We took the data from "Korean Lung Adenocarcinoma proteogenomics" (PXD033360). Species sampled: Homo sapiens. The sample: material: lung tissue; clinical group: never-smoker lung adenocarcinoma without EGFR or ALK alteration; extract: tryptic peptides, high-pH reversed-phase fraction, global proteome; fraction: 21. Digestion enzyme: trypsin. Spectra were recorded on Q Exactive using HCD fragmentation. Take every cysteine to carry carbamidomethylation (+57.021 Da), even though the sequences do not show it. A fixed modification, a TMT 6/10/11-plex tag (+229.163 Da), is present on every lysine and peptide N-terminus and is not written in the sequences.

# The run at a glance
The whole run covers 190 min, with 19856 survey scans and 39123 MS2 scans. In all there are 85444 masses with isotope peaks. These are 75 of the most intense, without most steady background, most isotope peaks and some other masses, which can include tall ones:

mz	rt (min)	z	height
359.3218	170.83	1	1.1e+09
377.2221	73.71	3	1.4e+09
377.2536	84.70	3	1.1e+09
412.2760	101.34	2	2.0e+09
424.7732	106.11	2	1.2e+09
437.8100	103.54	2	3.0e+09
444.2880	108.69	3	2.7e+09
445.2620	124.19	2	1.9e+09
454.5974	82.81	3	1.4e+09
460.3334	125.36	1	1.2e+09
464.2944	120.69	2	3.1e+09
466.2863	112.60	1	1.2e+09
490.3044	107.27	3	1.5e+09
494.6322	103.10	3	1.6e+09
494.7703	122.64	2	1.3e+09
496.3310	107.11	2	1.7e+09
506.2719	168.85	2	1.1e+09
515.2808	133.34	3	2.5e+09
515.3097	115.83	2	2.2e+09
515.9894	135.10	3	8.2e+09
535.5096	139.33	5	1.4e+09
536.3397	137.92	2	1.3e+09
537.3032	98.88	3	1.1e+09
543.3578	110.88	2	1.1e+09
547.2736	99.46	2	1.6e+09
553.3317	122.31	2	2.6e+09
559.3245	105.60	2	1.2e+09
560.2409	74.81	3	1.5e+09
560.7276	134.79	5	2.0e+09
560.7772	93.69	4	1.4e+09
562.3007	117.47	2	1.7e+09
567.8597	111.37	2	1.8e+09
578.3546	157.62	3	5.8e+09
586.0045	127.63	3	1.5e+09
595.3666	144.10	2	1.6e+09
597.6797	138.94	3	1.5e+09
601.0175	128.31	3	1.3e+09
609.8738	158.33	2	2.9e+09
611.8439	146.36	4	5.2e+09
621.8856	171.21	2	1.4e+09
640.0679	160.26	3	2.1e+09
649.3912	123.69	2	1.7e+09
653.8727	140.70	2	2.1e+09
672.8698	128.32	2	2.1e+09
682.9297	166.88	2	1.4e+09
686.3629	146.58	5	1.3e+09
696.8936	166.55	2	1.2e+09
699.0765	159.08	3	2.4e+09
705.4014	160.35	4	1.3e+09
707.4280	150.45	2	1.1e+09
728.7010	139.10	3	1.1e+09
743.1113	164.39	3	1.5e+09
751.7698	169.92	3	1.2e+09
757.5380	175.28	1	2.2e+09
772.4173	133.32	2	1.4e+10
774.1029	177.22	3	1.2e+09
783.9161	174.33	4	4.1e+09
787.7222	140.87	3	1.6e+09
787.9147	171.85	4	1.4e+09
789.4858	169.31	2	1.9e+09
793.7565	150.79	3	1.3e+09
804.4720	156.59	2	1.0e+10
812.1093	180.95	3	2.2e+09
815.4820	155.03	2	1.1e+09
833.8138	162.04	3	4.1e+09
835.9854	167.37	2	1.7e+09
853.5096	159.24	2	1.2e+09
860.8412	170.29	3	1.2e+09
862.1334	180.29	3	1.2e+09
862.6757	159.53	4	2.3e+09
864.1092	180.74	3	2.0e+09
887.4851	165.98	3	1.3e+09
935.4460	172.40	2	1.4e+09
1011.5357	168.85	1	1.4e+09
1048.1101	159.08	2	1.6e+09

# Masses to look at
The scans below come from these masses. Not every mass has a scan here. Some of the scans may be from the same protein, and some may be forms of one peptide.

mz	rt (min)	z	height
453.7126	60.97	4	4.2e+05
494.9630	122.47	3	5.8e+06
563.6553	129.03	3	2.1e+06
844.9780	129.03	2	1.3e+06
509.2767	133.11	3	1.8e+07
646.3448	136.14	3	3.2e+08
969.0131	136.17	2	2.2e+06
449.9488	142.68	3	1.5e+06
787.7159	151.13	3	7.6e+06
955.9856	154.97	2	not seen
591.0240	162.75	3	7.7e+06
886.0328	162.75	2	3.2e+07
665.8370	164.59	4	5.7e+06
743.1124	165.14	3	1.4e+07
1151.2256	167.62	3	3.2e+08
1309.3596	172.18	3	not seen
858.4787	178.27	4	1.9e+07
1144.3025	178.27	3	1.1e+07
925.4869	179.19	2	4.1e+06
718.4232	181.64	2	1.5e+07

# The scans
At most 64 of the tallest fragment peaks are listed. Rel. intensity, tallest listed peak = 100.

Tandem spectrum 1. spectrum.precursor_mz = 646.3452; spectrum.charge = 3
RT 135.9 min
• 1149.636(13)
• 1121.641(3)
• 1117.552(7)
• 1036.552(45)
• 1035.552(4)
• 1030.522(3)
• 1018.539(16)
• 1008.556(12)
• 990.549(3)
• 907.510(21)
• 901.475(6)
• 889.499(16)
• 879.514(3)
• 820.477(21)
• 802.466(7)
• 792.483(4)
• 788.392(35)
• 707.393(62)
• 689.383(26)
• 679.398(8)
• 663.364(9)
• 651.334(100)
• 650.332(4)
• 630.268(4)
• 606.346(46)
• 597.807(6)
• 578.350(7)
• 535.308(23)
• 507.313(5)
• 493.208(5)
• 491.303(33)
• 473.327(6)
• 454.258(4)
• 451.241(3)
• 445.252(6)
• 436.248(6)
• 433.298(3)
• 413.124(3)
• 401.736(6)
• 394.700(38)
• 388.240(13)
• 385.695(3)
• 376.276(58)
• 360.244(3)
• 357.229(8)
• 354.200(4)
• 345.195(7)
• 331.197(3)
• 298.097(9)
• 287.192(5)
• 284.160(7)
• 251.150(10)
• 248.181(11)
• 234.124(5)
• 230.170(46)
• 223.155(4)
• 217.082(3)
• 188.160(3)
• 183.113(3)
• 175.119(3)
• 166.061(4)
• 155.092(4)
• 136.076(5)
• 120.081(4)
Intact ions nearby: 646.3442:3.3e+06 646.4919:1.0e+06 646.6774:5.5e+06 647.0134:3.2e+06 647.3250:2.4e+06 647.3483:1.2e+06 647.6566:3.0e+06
Marked peaks: y1 +K at 376.28, y2 +D at 491.30, y3 +C at 651.33, y4 +H at 788.39, y4^2+ at 394.70, y5 +L at 901.48, y5^2+ at 451.24, y6 +E at 1030.52, y7 +S at 1117.55, b1 +G at 287.19, b2 +T at 388.24, b3 +F at 535.31, b4 +A at 606.35, b5 +T at 707.39, b6 +L at 820.48, b7 +S at 907.51, b8 +E at 1036.55, b9 +L at 1149.64, y4-H2O^2+ at 385.70, b5-H2O at 689.38, b6-H2O at 802.47, b7-H2O at 889.50, b8-H2O at 1018.54, a2 at 360.24, a3 at 507.31, a4 at 578.35, a5 at 679.40, a6 at 792.48, a7 at 879.51, a8 at 1008.56, a9 at 1121.64, int. SE at 217.08, int. LH-CO at 223.16, int. LH at 251.15, int. HC at 298.10, int. HCD at 413.12, imm. F at 120.08, whole tag at 230.17
Top candidate: GTFATLSELHCDK (confidence 99%)
Protein: Hemoglobin subunit beta (HBB, P68871) (or a close relative)

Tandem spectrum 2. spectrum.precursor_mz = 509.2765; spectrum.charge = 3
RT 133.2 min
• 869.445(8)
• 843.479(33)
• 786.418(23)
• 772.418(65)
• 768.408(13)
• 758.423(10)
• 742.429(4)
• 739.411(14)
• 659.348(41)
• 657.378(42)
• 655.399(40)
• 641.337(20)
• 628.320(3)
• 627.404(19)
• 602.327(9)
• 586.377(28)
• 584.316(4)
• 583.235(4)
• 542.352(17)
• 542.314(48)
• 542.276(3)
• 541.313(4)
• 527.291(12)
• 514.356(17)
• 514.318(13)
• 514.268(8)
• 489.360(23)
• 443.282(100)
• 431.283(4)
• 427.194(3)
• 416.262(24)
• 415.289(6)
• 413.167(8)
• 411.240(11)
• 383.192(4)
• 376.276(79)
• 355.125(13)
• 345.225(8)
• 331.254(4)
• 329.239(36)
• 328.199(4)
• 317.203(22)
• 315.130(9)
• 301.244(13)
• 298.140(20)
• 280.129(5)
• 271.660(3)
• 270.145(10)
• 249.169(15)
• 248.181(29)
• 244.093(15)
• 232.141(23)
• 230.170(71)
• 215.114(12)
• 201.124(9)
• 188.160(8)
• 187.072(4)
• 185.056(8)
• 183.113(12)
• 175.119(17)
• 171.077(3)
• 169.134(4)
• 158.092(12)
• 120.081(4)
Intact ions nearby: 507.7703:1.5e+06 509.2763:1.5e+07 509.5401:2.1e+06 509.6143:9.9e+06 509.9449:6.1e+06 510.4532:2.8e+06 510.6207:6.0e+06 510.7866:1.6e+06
Marked peaks: y1 +R at 175.12, y2 +G at 232.14, y3 +L at 345.23, y4 +A at 416.26, y6 +GE at 602.33, y7 +G at 659.35, y8 +V at 758.42, y9 +E(-18.01) at 869.45, y11^2+ +VD at 542.28, b1 +V at 329.24, b2 +N at 443.28, b3 +V at 542.35, b4 +D at 657.38, b5 +E(-18.01) at 768.41, y1-NH3 at 158.09, y2-NH3 at 215.11, y3-NH3 at 328.20, y5-H2O at 527.29, y6-H2O at 584.32, y7-H2O at 641.34, a1 at 301.24, a2 at 415.29, a3 at 514.36, int. GGE at 244.09, int. GGEA at 315.13, whole tag at 230.17
Top candidate: VNVDE(-18.01)VGGEALGR (confidence 90%)
Protein: Hemoglobin subunit beta (HBB, P68871) (or a close relative)

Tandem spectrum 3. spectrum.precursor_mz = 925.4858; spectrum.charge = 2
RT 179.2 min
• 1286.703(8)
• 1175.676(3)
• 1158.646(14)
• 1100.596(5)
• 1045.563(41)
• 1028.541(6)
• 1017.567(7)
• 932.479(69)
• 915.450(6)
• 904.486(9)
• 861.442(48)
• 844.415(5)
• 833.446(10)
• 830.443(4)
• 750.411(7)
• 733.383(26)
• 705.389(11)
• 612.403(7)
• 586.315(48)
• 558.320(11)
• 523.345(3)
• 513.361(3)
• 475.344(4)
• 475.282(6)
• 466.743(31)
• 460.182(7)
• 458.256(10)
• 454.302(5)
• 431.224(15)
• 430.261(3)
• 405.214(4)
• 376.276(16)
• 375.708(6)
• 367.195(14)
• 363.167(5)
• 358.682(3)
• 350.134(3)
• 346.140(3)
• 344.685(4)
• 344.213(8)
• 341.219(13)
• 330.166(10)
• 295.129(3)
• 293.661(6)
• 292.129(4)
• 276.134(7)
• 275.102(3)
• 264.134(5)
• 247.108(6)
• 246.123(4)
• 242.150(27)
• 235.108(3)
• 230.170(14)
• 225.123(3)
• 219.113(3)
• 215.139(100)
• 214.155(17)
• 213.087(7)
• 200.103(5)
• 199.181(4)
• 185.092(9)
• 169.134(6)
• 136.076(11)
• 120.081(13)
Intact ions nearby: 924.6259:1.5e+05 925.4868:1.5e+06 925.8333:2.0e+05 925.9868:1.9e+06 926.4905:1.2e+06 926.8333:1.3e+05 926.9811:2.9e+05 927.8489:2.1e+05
Marked peaks: y2 +PV at 215.14, y3 +D at 330.17, b1 +N at 344.21, b2 +N at 458.26, b3 +Q at 586.32, b4 +F at 733.38, b5 +Q at 861.44, b6 +A at 932.48, b7 +L at 1045.56, b8 +L at 1158.65, b9 +Q at 1286.70, b5-NH3 at 844.42, b6-NH3 at 915.45, b7-NH3 at 1028.54, a2 at 430.26, a3 at 558.32, a4 at 705.39, a5 at 833.45, a6 at 904.49, a7 at 1017.57, int. DP-CO at 185.09, int. QA at 200.10, int. DP at 213.09, int. LQ-CO at 214.16, int. YA at 235.11, int. LQ at 242.15, int. QY-CO at 264.13, int. QF at 276.13, int. QY at 292.13, int. YAD at 350.13, int. QYA at 363.17, int. LQY at 405.21, imm. F at 120.08, imm. Y at 136.08, whole tag at 230.17
Top candidate: NNQFQALLQYADPV (confidence 99%)
Protein: Polypyrimidine tract-binding protein 1 (PTBP1, P26599) (or a close relative)

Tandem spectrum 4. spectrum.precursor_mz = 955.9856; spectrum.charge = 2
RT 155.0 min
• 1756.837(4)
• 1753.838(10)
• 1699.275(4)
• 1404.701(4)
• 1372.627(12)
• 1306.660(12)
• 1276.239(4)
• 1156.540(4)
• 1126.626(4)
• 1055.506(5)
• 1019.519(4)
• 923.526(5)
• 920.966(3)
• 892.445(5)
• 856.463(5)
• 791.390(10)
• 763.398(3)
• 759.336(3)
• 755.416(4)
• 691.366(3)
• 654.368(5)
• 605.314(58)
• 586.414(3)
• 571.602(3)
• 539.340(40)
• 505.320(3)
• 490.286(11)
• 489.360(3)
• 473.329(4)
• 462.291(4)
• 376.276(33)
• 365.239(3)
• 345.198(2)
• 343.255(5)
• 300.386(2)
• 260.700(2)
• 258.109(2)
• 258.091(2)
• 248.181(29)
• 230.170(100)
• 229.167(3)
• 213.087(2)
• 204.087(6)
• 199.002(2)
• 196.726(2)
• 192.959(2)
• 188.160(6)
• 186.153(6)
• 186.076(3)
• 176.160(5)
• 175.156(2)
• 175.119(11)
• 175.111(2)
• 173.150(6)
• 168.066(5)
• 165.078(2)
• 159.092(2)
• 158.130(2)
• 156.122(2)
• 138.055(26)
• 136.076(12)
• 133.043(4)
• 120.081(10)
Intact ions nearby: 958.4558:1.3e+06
Marked peaks: y1 +K at 376.28, y2 +Y at 539.34, y3 +D at 654.37, y4 +T at 755.42, y5 +T at 856.46, y6 +Y at 1019.52, y8 +WT at 1306.66, b2 +PY at 490.29, b3 +D at 605.31, b4 +W at 791.39, b5 +T at 892.45, b6 +Y at 1055.51, b7 +T at 1156.54, b9 +TD at 1372.63, a2 at 462.29, a4 at 763.40, imm. Y at 136.08, imm. W at 159.09, whole tag at 230.17
Top candidate: PYDWTYTTDYK (confidence 99%)
Protein: TIP41-like protein (TIPRL, O75663)

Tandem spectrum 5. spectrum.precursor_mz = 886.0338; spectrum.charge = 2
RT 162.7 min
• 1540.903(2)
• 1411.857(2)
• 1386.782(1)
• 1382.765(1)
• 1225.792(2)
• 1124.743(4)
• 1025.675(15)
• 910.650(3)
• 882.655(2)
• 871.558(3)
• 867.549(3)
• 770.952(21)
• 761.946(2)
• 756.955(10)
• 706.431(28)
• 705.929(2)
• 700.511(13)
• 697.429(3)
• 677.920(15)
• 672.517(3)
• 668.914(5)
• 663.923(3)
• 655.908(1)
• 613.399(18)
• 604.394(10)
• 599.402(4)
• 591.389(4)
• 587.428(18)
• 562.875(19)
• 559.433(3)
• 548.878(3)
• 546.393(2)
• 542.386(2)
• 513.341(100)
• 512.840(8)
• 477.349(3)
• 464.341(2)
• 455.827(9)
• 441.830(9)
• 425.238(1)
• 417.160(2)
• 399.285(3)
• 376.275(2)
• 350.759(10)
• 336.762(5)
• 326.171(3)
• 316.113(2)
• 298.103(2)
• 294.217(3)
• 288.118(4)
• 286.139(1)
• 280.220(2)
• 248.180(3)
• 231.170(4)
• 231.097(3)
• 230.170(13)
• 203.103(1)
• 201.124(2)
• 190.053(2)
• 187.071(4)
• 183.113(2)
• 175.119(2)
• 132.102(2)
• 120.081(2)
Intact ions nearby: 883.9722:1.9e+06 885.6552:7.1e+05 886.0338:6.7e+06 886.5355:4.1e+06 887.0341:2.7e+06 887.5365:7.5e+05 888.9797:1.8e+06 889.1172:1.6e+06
Marked peaks: y1 +I at 132.10, y2 +V at 231.17, b1 +K at 587.43, b2 +L at 700.51, b4 +PI at 910.65, b5 +D at 1025.68, b6 +V at 1124.74, b6^2+ at 562.88, b7 +T at 1225.79, b7^2+ at 613.40, b8^2+ +E at 677.92, b9 +G at 1411.86, b9^2+ at 706.43, b10 +E at 1540.90, b10^2+ at 770.95, b7-H2O^2+ at 604.39, b8-H2O^2+ at 668.91, b9-H2O^2+ at 697.43, b10-H2O^2+ at 761.95, a1 at 559.43, a2 at 672.52, a4 at 882.66, int. VT-H2O at 183.11, int. EG at 187.07, int. VT at 201.12, int. TE-CO at 203.10, int. TE at 231.10, int. GEV at 286.14, int. TEG at 288.12, int. EGE-H2O at 298.10, int. EGE at 316.11, int. PID at 326.17, int. TEGE at 417.16, int. PIDV at 425.24, whole tag at 230.17
Top candidate: KLPIDVTEGEVI (confidence 99%)
Protein: Polypyrimidine tract-binding protein 1 (PTBP1, P26599)

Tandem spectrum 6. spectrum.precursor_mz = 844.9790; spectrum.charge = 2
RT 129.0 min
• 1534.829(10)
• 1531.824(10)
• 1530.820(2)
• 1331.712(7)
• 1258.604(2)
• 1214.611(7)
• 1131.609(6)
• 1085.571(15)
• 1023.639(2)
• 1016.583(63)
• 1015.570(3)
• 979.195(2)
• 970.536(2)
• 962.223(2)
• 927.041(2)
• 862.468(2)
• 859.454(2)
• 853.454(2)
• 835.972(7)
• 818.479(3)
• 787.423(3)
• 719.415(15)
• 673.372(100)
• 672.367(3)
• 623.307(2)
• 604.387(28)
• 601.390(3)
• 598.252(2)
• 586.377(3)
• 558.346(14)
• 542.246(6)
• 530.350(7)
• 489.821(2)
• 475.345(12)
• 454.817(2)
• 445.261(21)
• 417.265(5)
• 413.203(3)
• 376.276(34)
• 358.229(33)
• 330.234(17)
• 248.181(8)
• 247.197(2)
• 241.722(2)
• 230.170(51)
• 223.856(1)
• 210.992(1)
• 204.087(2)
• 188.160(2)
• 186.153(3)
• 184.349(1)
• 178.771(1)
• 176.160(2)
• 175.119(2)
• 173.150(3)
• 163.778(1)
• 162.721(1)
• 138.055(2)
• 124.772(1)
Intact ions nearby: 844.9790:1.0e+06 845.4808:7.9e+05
Marked peaks: y1 +K at 376.28, y2 +V at 475.35, y3 +E at 604.39, y4 +D at 719.42, y5 +V at 818.48, y7 +PT at 1016.58, y8 +D at 1131.61, b1 +Q at 358.23, b2 +S at 445.26, b3 +L at 558.35, b4 +D at 673.37, b7 +PTV at 970.54, b8 +D at 1085.57, b9 +E at 1214.61, y3-H2O at 586.38, a1 at 330.23, a2 at 417.27, a3 at 530.35, precursor-H2O^2+ at 835.97, int. SLDP at 413.20, int. PTVDE at 542.25, whole tag at 230.17
Top candidate: QSLDPTVDEVK (confidence 99%)
Protein: Regulatory-associated protein of mTOR (RPTOR, Q8N122)

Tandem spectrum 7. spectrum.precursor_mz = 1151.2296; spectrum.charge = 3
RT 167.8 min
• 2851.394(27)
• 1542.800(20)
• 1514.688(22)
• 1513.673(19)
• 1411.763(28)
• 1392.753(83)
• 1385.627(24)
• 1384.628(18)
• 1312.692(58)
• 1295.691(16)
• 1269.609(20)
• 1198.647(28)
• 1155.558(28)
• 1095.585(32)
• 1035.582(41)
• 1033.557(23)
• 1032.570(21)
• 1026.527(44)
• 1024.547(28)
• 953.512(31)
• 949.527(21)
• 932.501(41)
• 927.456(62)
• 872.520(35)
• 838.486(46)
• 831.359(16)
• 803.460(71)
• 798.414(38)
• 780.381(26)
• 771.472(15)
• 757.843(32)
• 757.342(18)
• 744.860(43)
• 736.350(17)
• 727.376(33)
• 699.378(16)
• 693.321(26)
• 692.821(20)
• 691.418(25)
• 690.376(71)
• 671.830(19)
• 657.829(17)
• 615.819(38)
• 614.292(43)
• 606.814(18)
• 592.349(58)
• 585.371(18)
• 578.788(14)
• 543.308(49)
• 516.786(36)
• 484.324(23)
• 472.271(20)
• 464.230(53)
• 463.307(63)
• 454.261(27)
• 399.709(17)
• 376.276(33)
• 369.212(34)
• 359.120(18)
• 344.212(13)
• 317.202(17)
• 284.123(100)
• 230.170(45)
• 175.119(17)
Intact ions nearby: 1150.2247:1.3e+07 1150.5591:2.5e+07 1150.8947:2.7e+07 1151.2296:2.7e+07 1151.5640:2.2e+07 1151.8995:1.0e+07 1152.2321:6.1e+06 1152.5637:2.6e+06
Marked peaks: y1 +R at 175.12, y4 +PVL at 484.32, y5 +T at 585.37, y7 +SV at 771.47, y8 +T at 872.52, y9 +Y at 1035.58, y10 +Y at 1198.65, y11 +N at 1312.69, y12 +V at 1411.76, y13 +M at 1542.80, b1 +N at 344.21, b2 +Q at 472.27, b3 +A at 543.31, b4 +F at 690.38, b5 +I at 803.46, b6 +E at 932.50, b2-H2O at 454.26, whole tag at 230.17
Top candidate: NQAFIEM(+15.99)NTEEAANTMVNYYTSVTPVLR (confidence 95%)
Protein: Polypyrimidine tract-binding protein 1 (PTBP1, P26599)

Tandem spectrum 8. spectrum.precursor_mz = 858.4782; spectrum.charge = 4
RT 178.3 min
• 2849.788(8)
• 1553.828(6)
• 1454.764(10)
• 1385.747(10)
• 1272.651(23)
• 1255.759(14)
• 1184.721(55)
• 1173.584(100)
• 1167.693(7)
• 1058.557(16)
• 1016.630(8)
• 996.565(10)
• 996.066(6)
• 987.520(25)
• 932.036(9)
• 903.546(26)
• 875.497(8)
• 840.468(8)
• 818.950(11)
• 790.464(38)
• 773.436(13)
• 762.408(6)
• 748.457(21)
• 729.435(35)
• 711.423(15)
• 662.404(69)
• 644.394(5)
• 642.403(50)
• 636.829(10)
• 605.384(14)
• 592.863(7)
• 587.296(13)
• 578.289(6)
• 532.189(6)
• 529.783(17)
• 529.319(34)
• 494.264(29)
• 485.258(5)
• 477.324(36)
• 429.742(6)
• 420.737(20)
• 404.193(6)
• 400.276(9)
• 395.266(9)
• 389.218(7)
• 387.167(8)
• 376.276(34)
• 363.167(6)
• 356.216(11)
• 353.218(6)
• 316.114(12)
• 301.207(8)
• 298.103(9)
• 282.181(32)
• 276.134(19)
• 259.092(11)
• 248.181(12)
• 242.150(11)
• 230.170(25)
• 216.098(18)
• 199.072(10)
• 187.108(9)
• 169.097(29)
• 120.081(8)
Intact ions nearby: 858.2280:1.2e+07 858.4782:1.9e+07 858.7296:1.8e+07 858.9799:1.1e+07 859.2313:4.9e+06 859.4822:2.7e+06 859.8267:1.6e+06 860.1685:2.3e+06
Marked peaks: y1 +K at 376.28, y2 +T at 477.32, y3 +Q at 605.38, y4 +G at 662.40, y5 +Q at 790.46, y6 +L at 903.55, y7 +I at 1016.63, y9 +PA at 1184.72, y9^2+ at 592.86, y10 +A at 1255.76, b1 +A at 301.21, b2 +V at 400.28, b3 +E at 529.32, b4 +L at 642.40, b5 +S at 729.44, b7 +EE at 987.52, b8 +A at 1058.56, b9 +D at 1173.58, b10 +V at 1272.65, b11 +L at 1385.75, y4-H2O at 644.39, y5-NH3 at 773.44, y9-NH3 at 1167.69, b5-H2O at 711.42, b6-H2O at 840.47, b12-H2O at 1454.76, b13-H2O at 1553.83, int. AP at 169.10, int. SV at 187.11, int. SQ at 216.10, int. QL at 242.15, int. EE at 259.09, int. QF at 276.13, int. LAP at 282.18, int. EAD-H2O at 298.10, int. EAD at 316.11, int. LAPA at 353.22, int. SQF at 363.17, int. FQL at 389.22, int. PAIL at 395.27, int. QFQ at 404.19, imm. F at 120.08, whole tag at 230.17
Top candidate: AVELSEEADVLSVSQFQLAPAILQGQTK with an M+1 precursor (confidence 98%)
Protein: CDK5 regulatory subunit-associated protein 3 (CDK5RAP3, Q96JB5)

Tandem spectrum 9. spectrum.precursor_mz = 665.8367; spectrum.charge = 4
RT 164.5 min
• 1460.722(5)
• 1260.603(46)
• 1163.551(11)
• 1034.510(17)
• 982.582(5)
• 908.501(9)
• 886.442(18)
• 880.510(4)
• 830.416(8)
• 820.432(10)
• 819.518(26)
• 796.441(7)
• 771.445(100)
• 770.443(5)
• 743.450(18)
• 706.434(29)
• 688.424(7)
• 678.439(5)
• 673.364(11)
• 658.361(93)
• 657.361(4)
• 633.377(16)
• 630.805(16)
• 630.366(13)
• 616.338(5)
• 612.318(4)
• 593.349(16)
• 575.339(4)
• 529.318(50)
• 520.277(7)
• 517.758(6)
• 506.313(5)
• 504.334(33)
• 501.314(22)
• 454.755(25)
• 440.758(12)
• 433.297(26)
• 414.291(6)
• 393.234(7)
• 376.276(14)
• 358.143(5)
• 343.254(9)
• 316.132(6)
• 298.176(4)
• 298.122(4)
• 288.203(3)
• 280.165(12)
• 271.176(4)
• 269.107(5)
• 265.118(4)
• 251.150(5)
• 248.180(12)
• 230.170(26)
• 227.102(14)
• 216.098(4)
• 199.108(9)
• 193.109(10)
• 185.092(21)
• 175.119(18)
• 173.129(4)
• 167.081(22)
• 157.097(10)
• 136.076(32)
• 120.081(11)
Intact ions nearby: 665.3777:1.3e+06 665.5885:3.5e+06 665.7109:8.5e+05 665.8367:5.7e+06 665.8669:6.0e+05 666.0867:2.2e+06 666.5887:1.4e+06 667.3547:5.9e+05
Marked peaks: y1 +R at 175.12, y2 +L at 288.20, y4 +NV at 501.31, y5 +D at 616.34, y6 +G at 673.36, y7 +F at 820.43, b1 +L at 343.25, b2 +A at 414.29, b3 +D at 529.32, b4 +E at 658.36, b5 +L at 771.45, b6 +H at 908.50, b6^2+ at 454.76, b7^2+ +M at 520.28, b9^2+ +PS at 612.32, y2-NH3 at 271.18, y9-CH4SO at 1034.51, y10-CH4SO at 1163.55, y11-CH4SO at 1260.60, y13-CH4SO at 1460.72, a4 at 630.37, a5 at 743.45, a6 at 880.51, int. PSL-H2O at 280.17, int. MPS-H2O at 298.12, int. PSL at 298.18, int. MPS at 316.13, int. PEM at 358.14, imm. F at 120.08, whole tag at 230.17
Top candidate: LADELHMPSLPEMM(+15.99)FGDNVLR (confidence 50%); alternatively LADELHMPSLPEM(+15.99)MFGDNVLR (confidence 40%)
Protein: TIP41-like protein (TIPRL, O75663)
Probable co-eluting peptide: YISLIYTNYEAGK [z=3] - y1 at 376.28, y2 at 433.30, y3 at 504.33, b3 at 593.35, y4 at 633.38, b4 at 706.43, y5 at 796.44, b5 at 819.52, b6 at 982.58

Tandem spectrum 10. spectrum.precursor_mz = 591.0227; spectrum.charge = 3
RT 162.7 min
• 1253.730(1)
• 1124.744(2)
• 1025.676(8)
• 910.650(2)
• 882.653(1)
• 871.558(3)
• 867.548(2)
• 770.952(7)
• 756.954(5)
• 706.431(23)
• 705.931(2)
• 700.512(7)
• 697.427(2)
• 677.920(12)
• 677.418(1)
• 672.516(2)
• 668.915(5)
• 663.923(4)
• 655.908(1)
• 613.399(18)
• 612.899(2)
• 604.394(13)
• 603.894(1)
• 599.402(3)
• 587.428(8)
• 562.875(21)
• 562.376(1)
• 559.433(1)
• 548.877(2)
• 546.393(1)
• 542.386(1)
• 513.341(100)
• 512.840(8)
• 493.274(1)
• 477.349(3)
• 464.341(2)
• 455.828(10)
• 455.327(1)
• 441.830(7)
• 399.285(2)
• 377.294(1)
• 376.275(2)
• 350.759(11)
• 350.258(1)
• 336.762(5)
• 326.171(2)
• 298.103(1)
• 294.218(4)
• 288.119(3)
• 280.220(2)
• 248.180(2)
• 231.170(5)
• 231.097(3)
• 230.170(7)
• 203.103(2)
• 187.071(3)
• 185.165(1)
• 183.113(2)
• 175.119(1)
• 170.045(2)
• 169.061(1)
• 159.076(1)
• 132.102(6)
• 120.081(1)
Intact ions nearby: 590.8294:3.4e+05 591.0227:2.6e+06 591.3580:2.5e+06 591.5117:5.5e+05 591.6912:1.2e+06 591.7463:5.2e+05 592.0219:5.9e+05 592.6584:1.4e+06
The same neutral mass as scan 5, at another charge and at about the same time. Recurring here: scan 5's b6, b6^2+, b7^2+, b8^2+, b9^2+, b10^2+, y1 and y2.
Marked peaks: y1 +I at 132.10, y2 +V at 231.17, b1 +K at 587.43, b1^2+ at 294.22, b2 +L at 700.51, b2^2+ at 350.76, b3^2+ +P at 399.29, b4 +I at 910.65, b4^2+ at 455.83, b5 +D at 1025.68, b5^2+ at 513.34, b6 +V at 1124.74, b6^2+ at 562.88, b7^2+ +T at 613.40, b8^2+ +E at 677.92, b9^2+ +G at 706.43, b10^2+ +E at 770.95, b7-H2O^2+ at 604.39, b8-H2O^2+ at 668.92, b9-H2O^2+ at 697.43, a1 at 559.43, a2 at 672.52, a4 at 882.65, int. EG-CO at 159.08, int. EG-H2O at 169.06, int. EG at 187.07, int. TE-CO at 203.10, int. TE at 231.10, int. TEG at 288.12, int. PID at 326.17, whole tag at 230.17
Top candidate: KLPIDVTEGEVI (confidence 99%)
Protein: Polypyrimidine tract-binding protein 1 (PTBP1, P26599)

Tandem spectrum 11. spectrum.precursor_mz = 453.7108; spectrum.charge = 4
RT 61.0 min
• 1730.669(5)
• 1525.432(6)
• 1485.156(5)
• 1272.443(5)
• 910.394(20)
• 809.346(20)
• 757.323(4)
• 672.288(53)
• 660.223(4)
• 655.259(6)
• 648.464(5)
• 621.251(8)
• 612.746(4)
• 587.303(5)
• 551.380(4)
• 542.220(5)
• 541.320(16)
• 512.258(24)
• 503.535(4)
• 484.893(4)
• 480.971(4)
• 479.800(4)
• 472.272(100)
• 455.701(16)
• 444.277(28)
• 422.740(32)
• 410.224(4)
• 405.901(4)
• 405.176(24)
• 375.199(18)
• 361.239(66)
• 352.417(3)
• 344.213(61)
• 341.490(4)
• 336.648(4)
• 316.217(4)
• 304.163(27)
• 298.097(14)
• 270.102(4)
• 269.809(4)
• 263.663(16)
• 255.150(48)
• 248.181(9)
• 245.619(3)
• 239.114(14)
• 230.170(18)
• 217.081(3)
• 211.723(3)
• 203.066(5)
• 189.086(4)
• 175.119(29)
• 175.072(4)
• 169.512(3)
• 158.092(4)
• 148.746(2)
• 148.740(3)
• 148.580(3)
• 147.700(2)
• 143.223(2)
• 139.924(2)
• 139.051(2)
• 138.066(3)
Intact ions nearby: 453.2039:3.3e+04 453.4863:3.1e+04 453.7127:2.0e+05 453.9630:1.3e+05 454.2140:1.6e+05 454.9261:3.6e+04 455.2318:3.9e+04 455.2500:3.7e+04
Marked peaks: y1 +R at 175.12, y2 +E at 304.16, y3 +A at 375.20, y4 +H at 512.26, y5 +C at 672.29, y5^2+ at 336.65, y6 +H at 809.35, y6^2+ at 405.18, y7 +T at 910.39, y7^2+ at 455.70, y10^2+ +DSE at 621.25, b1 +N at 344.21, b2 +Q at 472.27, y1-NH3 at 158.09, y5-NH3 at 655.26, a1 at 316.22, a2 at 444.28, int. DS-CO at 175.07, int. SE-CO at 189.09, int. DS at 203.07, int. SE at 217.08, int. TH at 239.11, int. HC-CO at 270.10, int. HC at 298.10, whole tag at 230.17
Top candidate: NQVDSETHCHAER (confidence 99%)
Protein: DNA dC->dU-editing enzyme APOBEC-3C (APOBEC3C, Q9NRW3)

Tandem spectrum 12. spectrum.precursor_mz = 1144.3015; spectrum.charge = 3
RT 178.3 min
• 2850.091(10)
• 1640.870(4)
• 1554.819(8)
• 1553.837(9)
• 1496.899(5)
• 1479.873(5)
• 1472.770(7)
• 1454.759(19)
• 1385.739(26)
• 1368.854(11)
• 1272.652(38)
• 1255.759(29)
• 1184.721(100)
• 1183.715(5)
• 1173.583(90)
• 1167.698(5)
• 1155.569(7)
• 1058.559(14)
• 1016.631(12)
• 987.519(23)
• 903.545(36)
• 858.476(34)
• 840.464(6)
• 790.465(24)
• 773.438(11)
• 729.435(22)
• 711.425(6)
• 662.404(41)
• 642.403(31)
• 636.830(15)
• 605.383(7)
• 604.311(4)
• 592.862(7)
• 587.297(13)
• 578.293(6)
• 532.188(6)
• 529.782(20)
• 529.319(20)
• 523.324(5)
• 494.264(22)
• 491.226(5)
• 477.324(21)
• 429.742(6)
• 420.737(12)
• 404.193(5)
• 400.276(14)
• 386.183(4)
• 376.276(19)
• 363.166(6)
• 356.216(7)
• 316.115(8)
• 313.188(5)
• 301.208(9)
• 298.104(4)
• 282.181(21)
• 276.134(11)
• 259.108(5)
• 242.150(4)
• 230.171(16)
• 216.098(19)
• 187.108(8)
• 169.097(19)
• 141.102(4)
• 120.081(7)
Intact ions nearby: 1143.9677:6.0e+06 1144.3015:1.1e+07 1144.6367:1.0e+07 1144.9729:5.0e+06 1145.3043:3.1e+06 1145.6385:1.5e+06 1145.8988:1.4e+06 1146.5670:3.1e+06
Marked peaks: y1 +K at 376.28, y2 +T at 477.32, y3 +Q at 605.38, y4 +G at 662.40, y5 +Q at 790.47, y6 +L at 903.55, y7 +I at 1016.63, y9 +PA at 1184.72, y9^2+ at 592.86, y10 +A at 1255.76, y11 +L at 1368.85, y12 +Q at 1496.90, b1 +A at 301.21, b2 +V at 400.28, b3 +E at 529.32, b4 +L at 642.40, b5 +S at 729.44, b6 +E at 858.48, b7 +E at 987.52, b8 +A at 1058.56, b9 +D at 1173.58, b10 +V at 1272.65, b11 +L at 1385.74, b12 +S at 1472.77, y5-NH3 at 773.44, y9-NH3 at 1167.70, y12-NH3 at 1479.87, b5-H2O at 711.43, b6-H2O at 840.46, b9-H2O at 1155.57, b12-H2O at 1454.76, b13-H2O at 1553.84, b14-H2O at 1640.87, int. AP-CO at 141.10, int. AP at 169.10, int. SV at 187.11, int. SQ at 216.10, int. QL at 242.15, int. QF at 276.13, int. LAP at 282.18, int. EAD-H2O at 298.10, int. QLA at 313.19, int. EAD at 316.12, int. SQF at 363.17, int. QFQ at 404.19, int. SQFQ at 491.23, int. PAILQ at 523.32, imm. F at 120.08, whole tag at 230.17
Top candidate: AVELSEEADVLSVSQFQLAPAILQGQTK with an M+1 precursor (confidence 98%)
Protein: CDK5 regulatory subunit-associated protein 3 (CDK5RAP3, Q96JB5)

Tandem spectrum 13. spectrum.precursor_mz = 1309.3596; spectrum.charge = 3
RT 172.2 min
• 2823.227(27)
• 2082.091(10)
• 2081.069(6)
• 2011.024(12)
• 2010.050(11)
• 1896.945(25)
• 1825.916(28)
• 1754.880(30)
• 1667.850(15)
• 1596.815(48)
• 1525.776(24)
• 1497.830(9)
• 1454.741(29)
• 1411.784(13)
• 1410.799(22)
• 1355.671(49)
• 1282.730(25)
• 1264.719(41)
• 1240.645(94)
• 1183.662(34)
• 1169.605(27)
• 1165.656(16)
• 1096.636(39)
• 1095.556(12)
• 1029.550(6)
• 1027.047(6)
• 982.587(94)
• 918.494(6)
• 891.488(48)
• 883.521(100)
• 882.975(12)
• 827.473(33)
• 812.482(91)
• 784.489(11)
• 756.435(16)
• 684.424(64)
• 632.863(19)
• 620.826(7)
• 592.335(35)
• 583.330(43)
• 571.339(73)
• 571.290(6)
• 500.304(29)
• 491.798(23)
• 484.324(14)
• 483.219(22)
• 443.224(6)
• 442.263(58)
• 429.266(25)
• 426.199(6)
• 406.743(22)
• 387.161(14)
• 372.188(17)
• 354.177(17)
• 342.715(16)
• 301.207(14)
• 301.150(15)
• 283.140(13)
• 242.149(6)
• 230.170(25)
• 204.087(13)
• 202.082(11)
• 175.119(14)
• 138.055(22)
Marked peaks: y1 +R at 175.12, y4 +PVL at 484.32, y7 +GQS at 756.44, y8 +A at 827.47, y10 +AM at 1029.55, b1 +A at 301.21, b2 +Q at 429.27, b3 +A at 500.30, b4 +A at 571.34, b5 +L at 684.42, b6 +Q at 812.48, b7 +A at 883.52, b8 +V at 982.59, b9 +N at 1096.64, b10 +S at 1183.66, b11 +V at 1282.73, b12 +Q at 1410.80, b13 +S at 1497.83, y12-CH4SO at 1169.61, y13-CH4SO at 1240.65, y14-CH4SO at 1355.67, y15-CH4SO at 1454.74, y16-CH4SO at 1525.78, y17-CH4SO at 1596.82, y18-CH4SO at 1667.85, y19-CH4SO at 1754.88, y20-CH4SO at 1825.92, y22-CH4SO at 2010.05, y23-CH4SO at 2081.07, b10-H2O at 1165.66, b11-H2O at 1264.72, a6 at 784.49, int. NS at 202.08, int. LQ at 242.15, int. VNS-H2O at 283.14, int. VNS at 301.15, int. AVNS at 372.19, int. QSGN at 387.16, whole tag at 230.17
Top candidate: AQAALQAVNSVQSGNLALAASAAAVDAGM(+15.99)AMAGQSPVLR (confidence 85%); alternatively AQAALQAVNSVQSGNLALAASAAAVDAGMAM(+15.99)AGQSPVLR (confidence 5%)
Protein: Polypyrimidine tract-binding protein 1 (PTBP1, P26599)

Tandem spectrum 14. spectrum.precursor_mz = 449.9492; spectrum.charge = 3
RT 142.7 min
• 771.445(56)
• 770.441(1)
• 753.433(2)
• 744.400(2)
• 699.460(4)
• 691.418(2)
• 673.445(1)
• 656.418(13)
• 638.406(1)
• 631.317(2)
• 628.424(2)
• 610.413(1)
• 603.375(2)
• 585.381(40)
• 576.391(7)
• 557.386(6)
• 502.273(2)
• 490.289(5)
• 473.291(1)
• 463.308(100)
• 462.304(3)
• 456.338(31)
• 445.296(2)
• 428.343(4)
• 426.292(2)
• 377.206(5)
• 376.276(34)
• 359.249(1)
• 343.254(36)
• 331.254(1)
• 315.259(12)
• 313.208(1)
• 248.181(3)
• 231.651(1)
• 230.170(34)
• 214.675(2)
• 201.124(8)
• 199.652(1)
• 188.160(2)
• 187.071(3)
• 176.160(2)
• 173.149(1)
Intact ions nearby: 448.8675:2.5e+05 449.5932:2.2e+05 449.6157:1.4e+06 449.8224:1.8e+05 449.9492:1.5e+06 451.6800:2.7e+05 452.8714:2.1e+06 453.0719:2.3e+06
Marked peaks: y1 +K at 376.28, y2 +S at 463.31, y3 +I at 576.39, y4 +D at 691.42, b1 +L at 343.25, b2 +I at 456.34, b3 +E at 585.38, b4 +A at 656.42, b5 +D at 771.45, y1-NH3 at 359.25, y2-H2O at 445.30, b4-H2O at 638.41, b5-H2O at 753.43, a1 at 315.26, a2 at 428.34, a3 at 557.39, a4 at 628.42, int. AD at 187.07, int. IS at 201.12, whole tag at 230.17
Top candidate: LIEADISK with an M+1 precursor (confidence 99%)
Protein: CDK5 regulatory subunit-associated protein 3 (CDK5RAP3, Q96JB5)

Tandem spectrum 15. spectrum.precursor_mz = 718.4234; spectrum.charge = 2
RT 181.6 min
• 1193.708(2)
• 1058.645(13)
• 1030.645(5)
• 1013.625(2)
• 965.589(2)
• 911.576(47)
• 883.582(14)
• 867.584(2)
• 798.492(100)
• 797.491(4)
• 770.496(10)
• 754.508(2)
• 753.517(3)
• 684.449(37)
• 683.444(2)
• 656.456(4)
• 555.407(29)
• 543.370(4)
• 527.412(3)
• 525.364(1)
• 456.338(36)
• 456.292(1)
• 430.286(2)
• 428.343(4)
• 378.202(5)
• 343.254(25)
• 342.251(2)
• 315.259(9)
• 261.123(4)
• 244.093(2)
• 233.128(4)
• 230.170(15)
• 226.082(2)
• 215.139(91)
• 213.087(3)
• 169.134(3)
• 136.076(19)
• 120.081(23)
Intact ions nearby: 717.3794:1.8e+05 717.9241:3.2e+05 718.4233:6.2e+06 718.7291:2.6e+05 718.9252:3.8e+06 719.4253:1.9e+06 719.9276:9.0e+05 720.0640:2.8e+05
Marked peaks: y2 +PV at 215.14, y3 +Y at 378.20, b1 +I at 343.25, b2 +I at 456.34, b3 +V at 555.41, b4 +E at 684.45, b5 +N at 798.49, b6 +L at 911.58, b7 +F at 1058.65, a1 at 315.26, a2 at 428.34, a3 at 527.41, a4 at 656.46, a5 at 770.50, a6 at 883.58, a7 at 1030.65, int. EN-H2O at 226.08, int. YP-CO at 233.13, int. EN at 244.09, int. YP at 261.12, imm. F at 120.08, imm. Y at 136.08, whole tag at 230.17
Top candidate: IIVENLFYPV (confidence 99%)
Protein: Polypyrimidine tract-binding protein 1 (PTBP1, P26599)

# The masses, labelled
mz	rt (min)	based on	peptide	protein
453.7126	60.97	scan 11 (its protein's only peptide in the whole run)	NQVDSETHCHAER	APOBEC3C (rests on one peptide)
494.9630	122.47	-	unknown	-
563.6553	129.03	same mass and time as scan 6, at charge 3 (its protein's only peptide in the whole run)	QSLDPTVDEVK	RPTOR (rests on one peptide)
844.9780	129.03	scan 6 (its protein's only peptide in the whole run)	QSLDPTVDEVK	RPTOR (rests on one peptide)
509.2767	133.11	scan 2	VNVDE(-18.01)VGGEALGR	HBB (or a close relative)
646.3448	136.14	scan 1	GTFATLSELHCDK	HBB (or a close relative)
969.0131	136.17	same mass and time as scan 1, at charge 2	GTFATLSELHCDK	HBB (or a close relative)
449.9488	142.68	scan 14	LIEADISK with an M+1 precursor	CDK5RAP3
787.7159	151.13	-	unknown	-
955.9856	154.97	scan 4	PYDWTYTTDYK	TIPRL
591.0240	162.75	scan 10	KLPIDVTEGEVI	PTBP1
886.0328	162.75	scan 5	KLPIDVTEGEVI	PTBP1
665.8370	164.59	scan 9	LADELHMPSLPEMM(+15.99)FGDNVLR (site uncertain)	TIPRL
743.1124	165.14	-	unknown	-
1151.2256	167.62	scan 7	NQAFIEM(+15.99)NTEEAANTMVNYYTSVTPVLR	PTBP1
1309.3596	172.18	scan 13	AQAALQAVNSVQSGNLALAASAAAVDAGM(+15.99)AMAGQSPVLR (site uncertain)	PTBP1
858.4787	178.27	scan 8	AVELSEEADVLSVSQFQLAPAILQGQTK with an M+1 precursor	CDK5RAP3
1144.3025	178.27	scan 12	AVELSEEADVLSVSQFQLAPAILQGQTK with an M+1 precursor	CDK5RAP3
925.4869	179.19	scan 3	NNQFQALLQYADPV	PTBP1 (or a close relative)
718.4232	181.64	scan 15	IIVENLFYPV	PTBP1

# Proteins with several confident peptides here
- Scans 1 and 2: 2 peptides of Hemoglobin subunit beta (HBB, P68871). These scans cover residues 19-31 and 84-96 of its 147 residues.
- Scans 3, 5, 7, 10, 13 and 15: 5 peptides of Polypyrimidine tract-binding protein 1 (PTBP1, P26599). These scans cover residues 65-76, 95-122, 147-195 and 219-232 of its 557 residues. 1 of the peptides could also come from a close relative.
- Scans 4 and 9: 2 peptides of TIP41-like protein (TIPRL, O75663). These scans cover residues 36-56 and 107-117 of its 272 residues.
- Scans 8, 12 and 14: 2 peptides of CDK5 regulatory subunit-associated protein 3 (CDK5RAP3, Q96JB5). These scans cover residues 368-395 and 485-492 of its 506 residues.